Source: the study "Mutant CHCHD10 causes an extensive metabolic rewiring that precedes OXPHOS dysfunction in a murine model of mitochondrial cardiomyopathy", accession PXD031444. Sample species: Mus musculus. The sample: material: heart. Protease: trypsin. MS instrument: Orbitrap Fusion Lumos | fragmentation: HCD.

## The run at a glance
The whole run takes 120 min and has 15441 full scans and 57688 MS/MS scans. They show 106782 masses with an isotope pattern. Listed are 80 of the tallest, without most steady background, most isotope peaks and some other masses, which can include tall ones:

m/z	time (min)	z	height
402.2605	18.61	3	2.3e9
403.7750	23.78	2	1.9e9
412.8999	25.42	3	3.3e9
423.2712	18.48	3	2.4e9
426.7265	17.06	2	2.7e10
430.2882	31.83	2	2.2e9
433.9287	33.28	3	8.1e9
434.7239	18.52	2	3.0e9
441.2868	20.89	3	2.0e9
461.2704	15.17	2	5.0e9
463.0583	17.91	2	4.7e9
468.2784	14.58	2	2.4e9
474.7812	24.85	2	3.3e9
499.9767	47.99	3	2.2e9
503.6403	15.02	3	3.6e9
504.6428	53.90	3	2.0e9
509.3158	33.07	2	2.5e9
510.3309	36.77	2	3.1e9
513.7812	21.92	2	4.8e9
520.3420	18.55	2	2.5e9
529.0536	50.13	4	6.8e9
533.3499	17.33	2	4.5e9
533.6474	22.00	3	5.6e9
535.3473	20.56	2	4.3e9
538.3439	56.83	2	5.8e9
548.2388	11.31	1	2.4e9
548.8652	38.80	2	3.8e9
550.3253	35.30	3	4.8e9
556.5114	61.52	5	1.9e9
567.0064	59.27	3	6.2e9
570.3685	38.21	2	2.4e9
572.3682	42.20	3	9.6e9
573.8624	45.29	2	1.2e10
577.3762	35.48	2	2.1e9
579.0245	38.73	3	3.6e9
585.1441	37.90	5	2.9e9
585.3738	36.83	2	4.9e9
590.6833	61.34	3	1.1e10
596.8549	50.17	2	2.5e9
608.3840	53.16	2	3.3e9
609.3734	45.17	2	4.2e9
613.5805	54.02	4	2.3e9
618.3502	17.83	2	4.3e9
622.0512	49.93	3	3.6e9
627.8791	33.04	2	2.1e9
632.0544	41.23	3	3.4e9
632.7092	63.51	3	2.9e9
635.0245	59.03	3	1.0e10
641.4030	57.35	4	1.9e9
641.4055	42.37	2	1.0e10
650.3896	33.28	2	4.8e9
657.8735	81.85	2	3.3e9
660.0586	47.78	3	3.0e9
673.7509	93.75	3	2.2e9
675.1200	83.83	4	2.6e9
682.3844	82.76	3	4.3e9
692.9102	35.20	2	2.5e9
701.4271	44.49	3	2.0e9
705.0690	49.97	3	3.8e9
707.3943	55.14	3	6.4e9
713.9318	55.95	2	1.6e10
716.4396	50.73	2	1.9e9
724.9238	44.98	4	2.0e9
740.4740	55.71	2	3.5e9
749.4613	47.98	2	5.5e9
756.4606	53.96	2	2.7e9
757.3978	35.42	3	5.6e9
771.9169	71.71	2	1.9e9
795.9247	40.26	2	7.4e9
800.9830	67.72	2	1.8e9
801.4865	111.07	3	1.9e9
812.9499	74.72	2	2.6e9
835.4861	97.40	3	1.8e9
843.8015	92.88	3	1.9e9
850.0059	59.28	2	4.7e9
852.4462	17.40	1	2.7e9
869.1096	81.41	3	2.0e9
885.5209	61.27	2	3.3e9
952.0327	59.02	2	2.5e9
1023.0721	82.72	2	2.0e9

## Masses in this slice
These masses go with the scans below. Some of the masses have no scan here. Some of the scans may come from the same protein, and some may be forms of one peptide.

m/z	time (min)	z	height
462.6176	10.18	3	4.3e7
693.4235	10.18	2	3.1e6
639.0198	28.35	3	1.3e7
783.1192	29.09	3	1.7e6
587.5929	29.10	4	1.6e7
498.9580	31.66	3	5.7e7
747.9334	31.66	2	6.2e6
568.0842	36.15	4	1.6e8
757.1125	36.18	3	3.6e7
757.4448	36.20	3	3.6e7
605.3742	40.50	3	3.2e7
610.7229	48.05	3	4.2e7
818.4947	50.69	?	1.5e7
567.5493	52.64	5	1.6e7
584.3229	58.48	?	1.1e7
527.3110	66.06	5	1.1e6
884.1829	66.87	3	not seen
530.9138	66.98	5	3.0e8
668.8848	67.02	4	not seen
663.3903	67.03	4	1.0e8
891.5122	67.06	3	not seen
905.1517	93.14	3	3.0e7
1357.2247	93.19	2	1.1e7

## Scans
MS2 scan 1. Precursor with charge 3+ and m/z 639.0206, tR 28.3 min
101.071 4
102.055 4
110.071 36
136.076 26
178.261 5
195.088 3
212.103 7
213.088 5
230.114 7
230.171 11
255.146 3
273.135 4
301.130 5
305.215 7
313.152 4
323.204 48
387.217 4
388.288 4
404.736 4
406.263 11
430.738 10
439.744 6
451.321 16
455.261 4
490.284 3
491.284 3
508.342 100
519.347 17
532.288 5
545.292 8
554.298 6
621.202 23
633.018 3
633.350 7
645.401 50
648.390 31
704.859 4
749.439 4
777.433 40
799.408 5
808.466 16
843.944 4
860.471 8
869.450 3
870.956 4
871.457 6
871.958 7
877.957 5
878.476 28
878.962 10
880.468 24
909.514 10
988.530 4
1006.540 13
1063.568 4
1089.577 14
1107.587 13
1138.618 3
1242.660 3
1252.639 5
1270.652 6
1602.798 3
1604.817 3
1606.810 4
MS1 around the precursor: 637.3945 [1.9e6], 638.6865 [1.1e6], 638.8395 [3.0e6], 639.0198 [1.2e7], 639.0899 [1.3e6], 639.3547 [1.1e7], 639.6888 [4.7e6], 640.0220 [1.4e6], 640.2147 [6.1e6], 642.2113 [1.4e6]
Candidate: [+304.2071]-TLEETQTYHGK[+304.2071] (confidence 99%)
From: Myomesin-1 (Myom1, Q62234)
Labelled peaks: 101.071 Imm-Q | 102.055 Imm-E | 110.071 Imm-H | 136.076 Imm-Y | 195.088 internal-HG | 212.103 internal-TQ-H2O | 230.114 internal-TQ | 273.135 internal-YH-CO | 301.130 internal-YH | 305.215 intact tag | 323.204 y3(2+) | 404.736 y4(2+) | 406.263 b1 | 451.321 y1 | 455.261 y5(2+) | 508.342 y2 | 519.347 b2 | 633.018 precursor-H2O(3+) | 633.350 precursor-NH3(3+) | 645.401 y3 | 648.390 b3 | 749.439 a4 | 777.433 b4 | 808.466 y4 | 860.471 b5-H2O | 878.476 b5 | 909.514 y5 | 988.530 b6-H2O | 1006.540 b6 | 1089.577 b7-H2O | 1107.587 b7 | 1138.618 y7 | 1242.660 a8 | 1252.639 b8-H2O | 1270.652 b8

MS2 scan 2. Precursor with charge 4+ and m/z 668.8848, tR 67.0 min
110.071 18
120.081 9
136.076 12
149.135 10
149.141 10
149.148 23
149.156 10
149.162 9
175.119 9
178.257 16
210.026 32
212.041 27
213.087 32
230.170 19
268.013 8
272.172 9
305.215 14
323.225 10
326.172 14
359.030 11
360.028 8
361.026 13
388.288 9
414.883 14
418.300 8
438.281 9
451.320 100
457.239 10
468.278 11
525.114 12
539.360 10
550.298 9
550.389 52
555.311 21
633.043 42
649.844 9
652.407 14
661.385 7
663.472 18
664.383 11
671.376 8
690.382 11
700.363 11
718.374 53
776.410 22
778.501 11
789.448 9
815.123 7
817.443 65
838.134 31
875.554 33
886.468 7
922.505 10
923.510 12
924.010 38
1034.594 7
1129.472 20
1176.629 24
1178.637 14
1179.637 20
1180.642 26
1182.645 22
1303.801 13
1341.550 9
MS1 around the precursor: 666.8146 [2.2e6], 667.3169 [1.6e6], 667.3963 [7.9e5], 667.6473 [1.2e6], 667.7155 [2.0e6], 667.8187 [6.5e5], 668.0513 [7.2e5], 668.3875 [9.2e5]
Candidate: unidentified

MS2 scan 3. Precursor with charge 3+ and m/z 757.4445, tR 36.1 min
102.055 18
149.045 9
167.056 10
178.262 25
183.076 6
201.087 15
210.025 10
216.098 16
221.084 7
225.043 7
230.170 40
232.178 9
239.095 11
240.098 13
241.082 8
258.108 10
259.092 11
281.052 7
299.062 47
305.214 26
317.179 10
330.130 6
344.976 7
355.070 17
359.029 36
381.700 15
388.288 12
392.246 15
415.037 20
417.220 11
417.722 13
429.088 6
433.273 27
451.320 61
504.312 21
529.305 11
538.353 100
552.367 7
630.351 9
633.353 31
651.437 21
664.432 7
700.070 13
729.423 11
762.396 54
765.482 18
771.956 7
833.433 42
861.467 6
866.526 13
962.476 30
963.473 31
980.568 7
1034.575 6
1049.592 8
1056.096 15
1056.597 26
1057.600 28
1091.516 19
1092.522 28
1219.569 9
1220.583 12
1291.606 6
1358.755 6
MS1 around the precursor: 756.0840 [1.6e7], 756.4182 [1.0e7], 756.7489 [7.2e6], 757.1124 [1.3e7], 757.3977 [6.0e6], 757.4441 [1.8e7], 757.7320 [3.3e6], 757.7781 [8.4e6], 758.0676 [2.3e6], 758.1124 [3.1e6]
Candidate: [+304.2071]-SHTVWEK[+304.2071]ENVK[+304.2071] with an M+1 precursor (confidence 75%)
From: Myomesin-1 (Myom1, Q62234), if the peptide is right
Labelled peaks: 102.055 Imm-E | 305.214 intact tag | 392.246 b1 | 451.320 y1 | 529.305 b2 | 630.351 b3 | 664.432 y3 | 729.423 b4

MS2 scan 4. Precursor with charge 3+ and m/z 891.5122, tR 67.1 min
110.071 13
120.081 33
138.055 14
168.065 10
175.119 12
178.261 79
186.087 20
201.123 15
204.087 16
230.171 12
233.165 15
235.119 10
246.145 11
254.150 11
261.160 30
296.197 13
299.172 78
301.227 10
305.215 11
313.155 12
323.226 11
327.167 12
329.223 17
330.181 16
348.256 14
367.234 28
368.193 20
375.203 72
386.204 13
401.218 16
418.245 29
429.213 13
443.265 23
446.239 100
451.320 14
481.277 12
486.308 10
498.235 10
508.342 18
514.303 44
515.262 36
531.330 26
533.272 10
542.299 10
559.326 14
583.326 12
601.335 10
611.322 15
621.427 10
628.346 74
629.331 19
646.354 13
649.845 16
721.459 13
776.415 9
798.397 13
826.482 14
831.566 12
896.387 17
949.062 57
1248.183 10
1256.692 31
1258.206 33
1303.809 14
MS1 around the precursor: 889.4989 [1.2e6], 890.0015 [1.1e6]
Candidate: not identified

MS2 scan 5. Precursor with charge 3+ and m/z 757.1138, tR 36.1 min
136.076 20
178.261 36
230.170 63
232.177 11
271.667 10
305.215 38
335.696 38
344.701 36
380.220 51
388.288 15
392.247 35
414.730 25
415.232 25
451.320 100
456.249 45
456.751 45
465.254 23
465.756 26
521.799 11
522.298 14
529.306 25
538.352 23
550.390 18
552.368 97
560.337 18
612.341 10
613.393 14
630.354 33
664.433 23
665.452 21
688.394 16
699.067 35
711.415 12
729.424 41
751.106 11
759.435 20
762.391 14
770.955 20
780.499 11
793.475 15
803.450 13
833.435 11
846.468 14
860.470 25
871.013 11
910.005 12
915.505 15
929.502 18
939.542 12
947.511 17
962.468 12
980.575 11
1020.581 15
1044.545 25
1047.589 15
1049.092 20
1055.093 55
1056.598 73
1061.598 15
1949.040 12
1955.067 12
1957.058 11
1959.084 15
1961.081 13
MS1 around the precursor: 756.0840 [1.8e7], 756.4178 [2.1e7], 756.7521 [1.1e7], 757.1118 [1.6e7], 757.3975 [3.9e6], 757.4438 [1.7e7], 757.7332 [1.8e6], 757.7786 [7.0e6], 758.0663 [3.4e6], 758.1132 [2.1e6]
Candidate: [+304.2071]-SHTVWEK[+304.2071]ENVK[+304.2071] (confidence 99%)
From: Myomesin-1 (Myom1, Q62234)
Labelled peaks: 305.215 intact tag | 392.247 b1 | 451.320 y1 | 529.306 b2 | 550.390 y2 | 612.341 b3-H2O | 613.393 y5(2+) | 630.354 b3 | 664.433 y3 | 711.415 b4-H2O | 729.424 b4 | 751.106 precursor-H2O(3+) | 770.955 y7(2+) | 793.475 y4 | 803.450 b8(2+) | 860.470 b9(2+) | 871.013 y9(2+) | 910.005 b10(2+) | 915.505 b5 | 939.542 y10(2+) | 1044.545 b6

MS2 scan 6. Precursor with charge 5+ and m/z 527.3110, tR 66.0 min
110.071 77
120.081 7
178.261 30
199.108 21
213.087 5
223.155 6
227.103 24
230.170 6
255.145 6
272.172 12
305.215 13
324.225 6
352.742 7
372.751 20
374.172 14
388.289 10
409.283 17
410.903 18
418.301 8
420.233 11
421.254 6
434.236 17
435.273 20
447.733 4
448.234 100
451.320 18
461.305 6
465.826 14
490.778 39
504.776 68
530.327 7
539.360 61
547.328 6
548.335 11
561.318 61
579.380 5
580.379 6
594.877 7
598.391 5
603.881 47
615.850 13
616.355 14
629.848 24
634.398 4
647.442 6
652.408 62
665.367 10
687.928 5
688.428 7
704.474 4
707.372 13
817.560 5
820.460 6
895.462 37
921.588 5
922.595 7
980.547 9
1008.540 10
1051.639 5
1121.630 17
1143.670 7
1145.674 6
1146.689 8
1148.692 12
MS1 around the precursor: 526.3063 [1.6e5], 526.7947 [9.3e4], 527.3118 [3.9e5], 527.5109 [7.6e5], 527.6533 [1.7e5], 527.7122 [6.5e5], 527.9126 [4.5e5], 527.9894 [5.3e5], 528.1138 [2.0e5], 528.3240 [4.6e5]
Candidate: [+304.2071]-LNED[-18.0106]HLLHAPEFIIK[+304.2071]PR (confidence 60%); [+304.2071]-LNE[-18.0106]DHLLHAPEFIIK[+304.2071]PR (confidence 30%)
From: Myomesin-1 (Myom1, Q62234)
Labelled peaks under the best match: 110.071 Imm-H | 120.081 Imm-F | 199.108 internal-PE-CO | 227.103 internal-PE | 255.145 y2-NH3 | 272.172 y2 | 305.215 intact tag | 352.742 y3(2+) | 374.172 internal-PEF | 409.283 y4(2+) | 418.301 b1 | 420.233 b8(3+) | 435.273 y8(3+) | 448.234 b5(2+) | 465.826 y5(2+) | 504.776 b6(2+) | 539.360 y6(2+) | 561.318 b7(2+) | 594.877 y7-H2O(2+) | 603.881 y7(2+) | 629.848 b8(2+) | 652.408 y8(2+) | 665.367 b9(2+) | 687.928 y9(2+) | 688.428 y9(2+)+i | 704.474 y3 | 817.560 y4 | 895.462 b5 | 980.547 a6 | 1008.540 b6 | 1121.630 b7

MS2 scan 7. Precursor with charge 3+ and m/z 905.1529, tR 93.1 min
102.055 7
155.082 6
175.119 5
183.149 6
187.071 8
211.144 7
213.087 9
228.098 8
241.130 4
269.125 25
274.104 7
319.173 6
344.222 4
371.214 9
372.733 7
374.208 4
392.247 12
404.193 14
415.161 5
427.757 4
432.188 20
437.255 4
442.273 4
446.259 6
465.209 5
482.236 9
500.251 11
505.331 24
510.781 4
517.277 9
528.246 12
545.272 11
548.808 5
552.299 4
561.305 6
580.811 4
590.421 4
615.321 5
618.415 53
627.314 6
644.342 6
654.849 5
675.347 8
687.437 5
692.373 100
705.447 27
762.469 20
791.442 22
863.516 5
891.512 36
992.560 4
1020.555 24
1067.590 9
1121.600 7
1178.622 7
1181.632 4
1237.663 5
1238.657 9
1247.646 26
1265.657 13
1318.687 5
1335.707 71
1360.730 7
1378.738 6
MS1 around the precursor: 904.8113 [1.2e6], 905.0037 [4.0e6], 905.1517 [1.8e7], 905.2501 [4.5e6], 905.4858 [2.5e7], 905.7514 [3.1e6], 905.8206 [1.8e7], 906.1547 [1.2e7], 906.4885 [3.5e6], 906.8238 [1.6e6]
Candidate: [+304.2071]-SLLSGEETGSLPGNYLVPIYSGR (confidence 99%)
From: Myomesin-1 (Myom1, Q62234)
Labelled peaks: 102.055 Imm-E | 155.082 internal-PG | 175.119 y1 | 183.149 internal-LP-CO | 187.071 internal-GE | 211.144 internal-LP | 269.125 internal-PGN | 274.104 internal-SGE | 319.173 y3 | 374.208 internal-PIY | 392.247 b1 | 432.188 internal-PGNY | 465.209 y4-NH3 | 482.236 y4 | 505.331 b2 | 545.272 internal-PGNYL | 590.421 a3 | 618.415 b3 | 644.342 internal-PGNYLV | 675.347 y6-NH3 | 687.437 b4-H2O | 692.373 y6 | 705.447 b4 | 762.469 b5 | 791.442 y7 | 863.516 a6 | 891.512 b6 | 992.560 a7 | 1020.555 b7 | 1067.590 y9 | 1121.600 b8 | 1178.622 b9 | 1181.632 y10 | 1237.663 a10 | 1238.657 y11 | 1247.646 b10-H2O | 1265.657 b10 | 1318.687 y12-NH3 | 1335.707 y12 | 1360.730 b11-H2O | 1378.738 b11

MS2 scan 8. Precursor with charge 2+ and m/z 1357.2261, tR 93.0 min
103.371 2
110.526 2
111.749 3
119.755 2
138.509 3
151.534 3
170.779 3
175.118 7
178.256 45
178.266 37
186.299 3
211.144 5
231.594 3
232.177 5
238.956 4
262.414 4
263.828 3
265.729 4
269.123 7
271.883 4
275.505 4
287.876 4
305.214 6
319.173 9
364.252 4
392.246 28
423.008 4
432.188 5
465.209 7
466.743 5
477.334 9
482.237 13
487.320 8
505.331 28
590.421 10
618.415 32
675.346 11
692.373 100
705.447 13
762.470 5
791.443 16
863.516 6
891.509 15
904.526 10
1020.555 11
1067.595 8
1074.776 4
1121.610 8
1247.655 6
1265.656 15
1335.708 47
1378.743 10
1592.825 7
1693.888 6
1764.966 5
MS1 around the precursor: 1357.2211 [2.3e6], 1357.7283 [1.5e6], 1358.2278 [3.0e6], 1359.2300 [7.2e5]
Same neutral mass as scan 7, at another charge and at about the same time. The peaks in common include scan 7's b11, y1, y3, y4, y6, y7, y9 and y12.
Candidate: [+304.2071]-SLLSGEETGSLPGNYLVPIYSGR (confidence 99%)
From: Myomesin-1 (Myom1, Q62234)
Labelled peaks: 175.118 y1 | 211.144 internal-LP | 269.123 internal-PGN | 305.214 intact tag | 319.173 y3 | 364.252 a1 | 392.246 b1 | 432.188 internal-PGNY | 465.209 y4-NH3 | 477.334 a2 | 482.237 y4 | 487.320 b2-H2O | 505.331 b2 | 590.421 a3 | 618.415 b3 | 675.346 y6-NH3 | 692.373 y6 | 705.447 b4 | 762.470 b5 | 791.443 y7 | 863.516 a6 | 891.509 b6 | 904.526 y8 | 1020.555 b7 | 1067.595 y9 | 1121.610 b8 | 1247.655 b10-H2O | 1265.656 b10 | 1335.708 y12 | 1378.743 b11 | 1693.888 y16

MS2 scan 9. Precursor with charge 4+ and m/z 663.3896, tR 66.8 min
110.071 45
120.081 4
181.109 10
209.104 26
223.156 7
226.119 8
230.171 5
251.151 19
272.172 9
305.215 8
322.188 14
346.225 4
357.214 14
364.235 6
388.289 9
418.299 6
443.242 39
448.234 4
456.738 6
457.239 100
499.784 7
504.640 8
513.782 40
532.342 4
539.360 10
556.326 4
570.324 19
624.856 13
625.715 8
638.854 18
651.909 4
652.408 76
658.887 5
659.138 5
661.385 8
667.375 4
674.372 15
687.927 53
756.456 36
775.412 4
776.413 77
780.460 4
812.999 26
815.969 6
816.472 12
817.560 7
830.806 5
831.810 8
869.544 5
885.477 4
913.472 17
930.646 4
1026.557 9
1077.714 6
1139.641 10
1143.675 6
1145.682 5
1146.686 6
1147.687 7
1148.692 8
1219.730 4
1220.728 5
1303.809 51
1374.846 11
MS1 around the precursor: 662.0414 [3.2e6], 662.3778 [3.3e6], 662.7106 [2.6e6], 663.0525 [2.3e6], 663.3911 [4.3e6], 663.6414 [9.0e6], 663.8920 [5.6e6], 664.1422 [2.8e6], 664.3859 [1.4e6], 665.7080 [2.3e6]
Candidate: [+304.2071]-LNEDHLLHAPEFIIK[+304.2071]PR (confidence 99%)
From: Myomesin-1 (Myom1, Q62234)
Labelled peaks: 110.071 Imm-H | 120.081 Imm-F | 181.109 internal-HA-CO | 209.104 internal-HA | 223.156 internal-HL-CO | 251.151 internal-HL | 272.172 y2 | 305.215 intact tag | 322.188 internal-LHA | 364.235 internal-HLL | 418.299 b1 | 448.234 b5-H2O(2+) | 457.239 b5(2+) | 504.640 y10(3+) | 513.782 b6(2+) | 532.342 b2 | 539.360 y6(2+) | 570.324 b7(2+) | 625.715 y13(3+) | 638.854 b8(2+) | 652.408 y8(2+) | 658.887 precursor-H2O(4+) | 659.138 precursor-NH3(4+) | 661.385 b3 | 674.372 b9(2+) | 687.927 y9(2+) | 756.456 y10(2+) | 776.413 b4 | 812.999 y11(2+) | 817.560 y4 | 869.544 y12(2+) | 885.477 a5 | 913.472 b5 | 930.646 y5 | 1026.557 b6 | 1077.714 y6 | 1139.641 b7 | 1303.809 y8 | 1374.846 y9

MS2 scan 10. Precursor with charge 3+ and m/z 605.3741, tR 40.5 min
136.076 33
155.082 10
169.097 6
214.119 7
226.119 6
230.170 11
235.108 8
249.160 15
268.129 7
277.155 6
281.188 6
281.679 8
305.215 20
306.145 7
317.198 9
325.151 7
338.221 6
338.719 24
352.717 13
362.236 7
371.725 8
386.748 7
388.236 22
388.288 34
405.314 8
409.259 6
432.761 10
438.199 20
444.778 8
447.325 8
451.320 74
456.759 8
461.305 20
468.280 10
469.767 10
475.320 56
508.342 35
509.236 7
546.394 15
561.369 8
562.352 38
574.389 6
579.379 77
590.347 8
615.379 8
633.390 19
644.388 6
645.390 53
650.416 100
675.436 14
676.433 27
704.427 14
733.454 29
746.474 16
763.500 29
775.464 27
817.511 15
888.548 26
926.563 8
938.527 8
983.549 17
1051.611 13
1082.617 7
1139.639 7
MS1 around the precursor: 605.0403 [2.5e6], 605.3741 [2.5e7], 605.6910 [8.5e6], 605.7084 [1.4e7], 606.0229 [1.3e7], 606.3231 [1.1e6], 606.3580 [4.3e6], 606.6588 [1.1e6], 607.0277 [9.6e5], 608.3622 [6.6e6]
Candidate: IK[+304.2071]EAAAYIAQK[+304.2071] (confidence 99%)
From: Myomesin-1 (Myom1, Q62234)
Labelled peaks: 136.076 Imm-Y | 214.119 internal-AAA | 235.108 internal-AY | 249.160 internal-YI-CO | 277.155 internal-YI | 281.679 y2-NH3(2+) | 305.215 intact tag | 306.145 internal-AAY | 317.198 y3-NH3(2+) | 338.221 b3(2+) | 409.259 b5(2+) | 444.778 b6(2+) | 451.320 y1 | 546.394 b2 | 561.369 y2-H2O | 562.352 y2-NH3 | 579.379 y2 | 633.390 y3-NH3 | 650.416 y3 | 675.436 b3 | 704.427 internal-K[+304.2071]EAA | 746.474 b4 | 763.500 y4 | 817.511 b5 | 888.548 b6 | 926.563 y5 | 1051.611 b7

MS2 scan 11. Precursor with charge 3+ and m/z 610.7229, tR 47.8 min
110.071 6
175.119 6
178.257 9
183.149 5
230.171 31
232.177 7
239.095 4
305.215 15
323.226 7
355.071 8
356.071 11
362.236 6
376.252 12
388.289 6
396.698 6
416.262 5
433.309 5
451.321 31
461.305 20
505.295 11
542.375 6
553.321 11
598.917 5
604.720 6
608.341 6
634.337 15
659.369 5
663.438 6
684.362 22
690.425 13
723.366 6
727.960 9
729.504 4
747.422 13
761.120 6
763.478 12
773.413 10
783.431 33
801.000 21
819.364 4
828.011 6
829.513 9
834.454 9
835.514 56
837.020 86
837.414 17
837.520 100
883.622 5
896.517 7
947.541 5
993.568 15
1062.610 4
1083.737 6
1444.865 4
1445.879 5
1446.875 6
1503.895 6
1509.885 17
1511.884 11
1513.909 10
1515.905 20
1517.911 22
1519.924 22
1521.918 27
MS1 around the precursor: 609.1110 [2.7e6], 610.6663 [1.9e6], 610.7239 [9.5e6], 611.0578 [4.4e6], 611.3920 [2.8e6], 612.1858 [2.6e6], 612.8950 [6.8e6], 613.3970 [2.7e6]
Candidate: [+304.2071]-AEELSLK[+304.2071]K[+304.2071] (confidence 99%)
From: Myomesin-1 (Myom1, Q62234)
Labelled peaks: 305.215 intact tag | 376.252 b1 | 433.309 y1-H2O | 451.321 y1 | 505.295 b2 | 542.375 y4(2+) | 598.917 y5(2+) | 604.720 precursor-H2O(3+) | 634.337 b3 | 663.438 y6(2+) | 690.425 b7(2+) | 727.960 y7(2+) | 747.422 b4 | 834.454 b5 | 883.622 y2 | 947.541 b6 | 1083.737 y4

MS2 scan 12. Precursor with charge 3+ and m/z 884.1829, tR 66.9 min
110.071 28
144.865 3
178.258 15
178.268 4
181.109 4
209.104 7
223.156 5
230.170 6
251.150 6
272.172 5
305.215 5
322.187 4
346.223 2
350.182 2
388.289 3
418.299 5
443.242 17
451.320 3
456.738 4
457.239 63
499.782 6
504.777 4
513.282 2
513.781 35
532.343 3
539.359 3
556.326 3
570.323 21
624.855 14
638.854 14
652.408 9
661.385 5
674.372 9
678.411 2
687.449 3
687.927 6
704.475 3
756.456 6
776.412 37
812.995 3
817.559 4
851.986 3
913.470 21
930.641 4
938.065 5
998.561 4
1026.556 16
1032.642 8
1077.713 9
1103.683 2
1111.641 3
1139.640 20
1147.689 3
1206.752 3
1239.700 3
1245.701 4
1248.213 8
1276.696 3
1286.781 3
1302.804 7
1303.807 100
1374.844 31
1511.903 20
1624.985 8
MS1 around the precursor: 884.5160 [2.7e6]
Same neutral mass as scan 9, in a different charge state and at about the same time. Recurring here: that scan's y6, y6(2+), y8, y8(2+), y9, y9(2+), y10(2+) and y11(2+).
Candidate: [+304.2071]-LNEDHLLHAPEFIIK[+304.2071]PR (confidence 99%)
From: Myomesin-1 (Myom1, Q62234)
Labelled peaks: 110.071 Imm-H | 181.109 internal-HA-CO | 209.104 internal-HA | 223.156 internal-HL-CO | 251.150 internal-HL | 272.172 y2 | 305.215 intact tag | 322.187 internal-LHA | 418.299 b1 | 457.239 b5(2+) | 504.777 b6-H2O(2+) | 513.781 b6(2+) | 532.343 b2 | 539.359 y6(2+) | 570.323 b7(2+) | 638.854 b8(2+) | 652.408 y8(2+) | 661.385 b3 | 674.372 b9(2+) | 687.449 y3-NH3 | 687.927 y9(2+) | 704.475 y3 | 756.456 y10(2+) | 776.412 b4 | 812.995 y11(2+) | 817.559 y4 | 913.470 b5 | 930.641 y5 | 938.065 y13(2+) | 998.561 a6 | 1026.556 b6 | 1032.642 internal-PEFIIK[+304.2071] | 1077.713 y6 | 1111.641 a7 | 1139.640 b7 | 1206.752 y7 | 1276.696 b8 | 1286.781 y8-NH3 | 1303.807 y8 | 1374.844 y9 | 1511.903 y10 | 1624.985 y11

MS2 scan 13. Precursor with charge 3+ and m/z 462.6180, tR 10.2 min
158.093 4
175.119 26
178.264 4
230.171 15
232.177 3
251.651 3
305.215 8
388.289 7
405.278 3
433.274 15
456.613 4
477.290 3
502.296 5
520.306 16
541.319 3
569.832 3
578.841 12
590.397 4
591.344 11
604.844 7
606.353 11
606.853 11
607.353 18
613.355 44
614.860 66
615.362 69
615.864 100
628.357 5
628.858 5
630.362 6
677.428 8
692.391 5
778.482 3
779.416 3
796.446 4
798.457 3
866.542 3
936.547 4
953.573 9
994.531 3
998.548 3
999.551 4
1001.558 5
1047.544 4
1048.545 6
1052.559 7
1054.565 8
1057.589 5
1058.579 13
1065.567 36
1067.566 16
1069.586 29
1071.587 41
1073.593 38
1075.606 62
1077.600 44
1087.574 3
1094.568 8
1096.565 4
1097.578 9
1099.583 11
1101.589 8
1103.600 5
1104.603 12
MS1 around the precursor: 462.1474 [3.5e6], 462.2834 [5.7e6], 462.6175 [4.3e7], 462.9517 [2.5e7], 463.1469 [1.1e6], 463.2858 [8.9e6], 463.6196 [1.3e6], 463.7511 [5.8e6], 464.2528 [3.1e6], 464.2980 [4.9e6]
Candidate: [+304.2071]-QSATSK[+304.2071]R (confidence 90%)
From: Myomesin-1 (Myom1, Q62234)
Labelled peaks: 158.093 y1-NH3 | 175.119 y1 | 305.215 intact tag | 405.278 a1 | 433.274 b1 | 456.613 precursor-H2O(3+) | 477.290 y6(2+) | 502.296 b2-H2O | 520.306 b2 | 590.397 y2-NH3 | 591.344 b3 | 677.428 y3-NH3 | 692.391 b4 | 778.482 y4-NH3 | 779.416 b5 | 866.542 y5 | 936.547 y6-NH3 | 953.573 y6

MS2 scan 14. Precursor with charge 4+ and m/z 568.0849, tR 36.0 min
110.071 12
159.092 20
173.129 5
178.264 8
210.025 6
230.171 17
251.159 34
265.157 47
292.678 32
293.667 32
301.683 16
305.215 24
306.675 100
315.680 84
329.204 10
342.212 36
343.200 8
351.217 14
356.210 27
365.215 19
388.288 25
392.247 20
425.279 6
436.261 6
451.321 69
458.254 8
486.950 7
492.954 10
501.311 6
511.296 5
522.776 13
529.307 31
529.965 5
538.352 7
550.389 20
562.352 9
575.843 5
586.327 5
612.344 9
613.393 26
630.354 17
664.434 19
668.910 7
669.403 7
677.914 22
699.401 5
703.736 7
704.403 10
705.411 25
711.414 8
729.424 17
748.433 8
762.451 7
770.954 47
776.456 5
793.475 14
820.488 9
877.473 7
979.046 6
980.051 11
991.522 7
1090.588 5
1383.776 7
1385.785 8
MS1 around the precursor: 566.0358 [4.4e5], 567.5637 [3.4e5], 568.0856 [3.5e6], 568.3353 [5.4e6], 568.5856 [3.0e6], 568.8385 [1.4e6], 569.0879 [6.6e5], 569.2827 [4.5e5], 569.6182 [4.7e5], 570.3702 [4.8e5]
Same neutral mass as scan 5, in a different charge state and at about the same time. Recurring here: scan 5's b3, b4, y1, y2, y3, y4, y5(2+) and y7(2+).
Candidate: [+304.2071]-SHTVWEK[+304.2071]ENVK[+304.2071] (confidence 99%)
From: Myomesin-1 (Myom1, Q62234)
Labelled peaks: 110.071 Imm-H | 159.092 Imm-W | 265.157 b2(2+) | 305.215 intact tag | 306.675 b3-H2O(2+) | 315.680 b3(2+) | 356.210 b4-H2O(2+) | 365.215 b4(2+) | 392.247 b1 | 451.321 y1 | 458.254 b5(2+) | 492.954 b7(3+) | 501.311 a2 | 511.296 b2-H2O | 522.776 b6(2+) | 529.307 b2 | 550.389 y2 | 562.352 internal-EK[+304.2071] | 612.344 b3-H2O | 613.393 y5(2+) | 630.354 b3 | 664.434 y3 | 668.910 y6-H2O(2+) | 669.403 y6-NH3(2+) | 677.914 y6(2+) | 711.414 b4-H2O | 729.424 b4 | 748.433 internal-WEK[+304.2071] | 770.954 y7(2+) | 793.475 y4 | 820.488 y8(2+) | 877.473 internal-WEK[+304.2071]E

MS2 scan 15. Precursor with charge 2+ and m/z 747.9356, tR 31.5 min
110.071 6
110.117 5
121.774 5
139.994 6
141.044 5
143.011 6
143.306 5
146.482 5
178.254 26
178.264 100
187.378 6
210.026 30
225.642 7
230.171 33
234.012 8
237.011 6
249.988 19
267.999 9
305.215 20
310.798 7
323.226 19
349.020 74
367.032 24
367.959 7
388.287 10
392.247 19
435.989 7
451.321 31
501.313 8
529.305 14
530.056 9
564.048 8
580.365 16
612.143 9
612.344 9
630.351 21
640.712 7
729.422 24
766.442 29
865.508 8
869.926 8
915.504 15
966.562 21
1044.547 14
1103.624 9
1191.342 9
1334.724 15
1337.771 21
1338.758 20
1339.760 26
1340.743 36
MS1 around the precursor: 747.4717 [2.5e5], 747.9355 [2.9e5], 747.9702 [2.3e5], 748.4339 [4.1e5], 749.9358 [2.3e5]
Against scan 14, this peptide measures about 774.45 Da lighter. Recurring here: that scan's b1, b2, b3, b4 and y1.
Candidate: [+304.2071]-SHTVWEK[+304.2071] (confidence 99%)
From: Myomesin-1 (Myom1, Q62234)
Labelled peaks: 110.071 Imm-H | 305.215 intact tag | 392.247 b1 | 451.321 y1 | 501.313 a2 | 529.305 b2 | 580.365 y2 | 612.344 b3-H2O | 630.351 b3 | 729.422 b4 | 766.442 y3 | 865.508 y4 | 915.504 b5 | 966.562 y5 | 1044.547 b6 | 1103.624 y6

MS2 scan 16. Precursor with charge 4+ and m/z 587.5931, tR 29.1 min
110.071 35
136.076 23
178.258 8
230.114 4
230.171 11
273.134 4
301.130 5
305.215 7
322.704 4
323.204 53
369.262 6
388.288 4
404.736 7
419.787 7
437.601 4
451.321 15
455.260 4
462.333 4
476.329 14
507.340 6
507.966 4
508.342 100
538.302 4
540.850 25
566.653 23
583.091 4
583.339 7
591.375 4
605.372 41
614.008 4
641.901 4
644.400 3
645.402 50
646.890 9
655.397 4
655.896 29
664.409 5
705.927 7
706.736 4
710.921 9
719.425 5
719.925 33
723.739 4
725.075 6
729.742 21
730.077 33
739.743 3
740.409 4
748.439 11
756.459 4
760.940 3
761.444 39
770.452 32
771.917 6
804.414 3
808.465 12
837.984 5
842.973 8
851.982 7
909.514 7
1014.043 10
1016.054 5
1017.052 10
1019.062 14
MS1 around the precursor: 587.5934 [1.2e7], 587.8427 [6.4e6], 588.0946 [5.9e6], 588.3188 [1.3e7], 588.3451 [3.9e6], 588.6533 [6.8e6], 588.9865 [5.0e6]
Relative to scan 1, this peptide measures about 432.30 Da heavier. The peaks in common include that scan's y1, y2, y3, y3(2+), y4, y4(2+), y5 and y5(2+).
Candidate: [+304.2071]-K[+304.2071]TLEETQTYHGK[+304.2071] (confidence 99%)
From: Myomesin-1 (Myom1, Q62234)
Labelled peaks: 110.071 Imm-H | 136.076 Imm-Y | 230.114 internal-TQ | 273.134 internal-YH-CO | 301.130 internal-YH | 305.215 intact tag | 323.204 y3(2+) | 369.262 b1(2+) | 404.736 y4(2+) | 419.787 b2(2+) | 451.321 y1 | 455.260 y5(2+) | 476.329 b3(2+) | 508.342 y2 | 540.850 b4(2+) | 583.091 precursor-H2O(4+) | 583.339 precursor-NH3(4+) | 605.372 b5(2+) | 614.008 b10(3+) | 645.402 y3 | 646.890 b6-H2O(2+) | 655.896 b6(2+) | 710.921 b7-H2O(2+) | 719.925 b7(2+) | 761.444 b8-H2O(2+) | 770.452 b8(2+) | 808.465 y4 | 842.973 b9-H2O(2+) | 851.982 b9(2+) | 909.514 y5

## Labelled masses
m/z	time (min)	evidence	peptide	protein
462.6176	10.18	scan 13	[+304.2071]-QSATSK[+304.2071]R	Myom1
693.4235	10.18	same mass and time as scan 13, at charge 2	[+304.2071]-QSATSK[+304.2071]R	Myom1
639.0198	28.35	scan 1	[+304.2071]-TLEETQTYHGK[+304.2071]	Myom1
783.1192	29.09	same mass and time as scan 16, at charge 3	[+304.2071]-K[+304.2071]TLEETQTYHGK[+304.2071]	Myom1
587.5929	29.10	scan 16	[+304.2071]-K[+304.2071]TLEETQTYHGK[+304.2071]	Myom1
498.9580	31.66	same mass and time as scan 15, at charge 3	[+304.2071]-SHTVWEK[+304.2071]	Myom1
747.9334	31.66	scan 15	[+304.2071]-SHTVWEK[+304.2071]	Myom1
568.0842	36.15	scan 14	[+304.2071]-SHTVWEK[+304.2071]ENVK[+304.2071]	Myom1
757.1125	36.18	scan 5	[+304.2071]-SHTVWEK[+304.2071]ENVK[+304.2071]	Myom1
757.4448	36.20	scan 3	[+304.2071]-SHTVWEK[+304.2071]ENVK[+304.2071] with an M+1 precursor (uncertain)	Myom1, if the peptide is right
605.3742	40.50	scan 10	IK[+304.2071]EAAAYIAQK[+304.2071]	Myom1
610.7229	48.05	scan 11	[+304.2071]-AEELSLK[+304.2071]K[+304.2071]	Myom1
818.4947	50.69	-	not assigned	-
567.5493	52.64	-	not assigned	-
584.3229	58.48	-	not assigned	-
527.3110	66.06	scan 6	[+304.2071]-LNED[-18.0106]HLLHAPEFIIK[+304.2071]PR (site uncertain)	Myom1
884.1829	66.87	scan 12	[+304.2071]-LNEDHLLHAPEFIIK[+304.2071]PR	Myom1
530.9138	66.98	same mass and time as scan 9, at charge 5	[+304.2071]-LNEDHLLHAPEFIIK[+304.2071]PR	Myom1
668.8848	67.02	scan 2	not assigned	-
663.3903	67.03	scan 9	[+304.2071]-LNEDHLLHAPEFIIK[+304.2071]PR	Myom1
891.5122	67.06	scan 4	not assigned	-
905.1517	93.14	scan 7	[+304.2071]-SLLSGEETGSLPGNYLVPIYSGR	Myom1
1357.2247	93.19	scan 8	[+304.2071]-SLLSGEETGSLPGNYLVPIYSGR	Myom1

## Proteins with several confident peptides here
- Scans 1, 5, 6, 7, 8, 9, 10, 11, 12, 13, 14, 15 and 16: 9 peptides of Myomesin-1 (Myom1, Q62234). These scans cover residues 133-155, 170-180, 200-206 and 230-276 of its 1667 residues. Scan 3 may belong here too.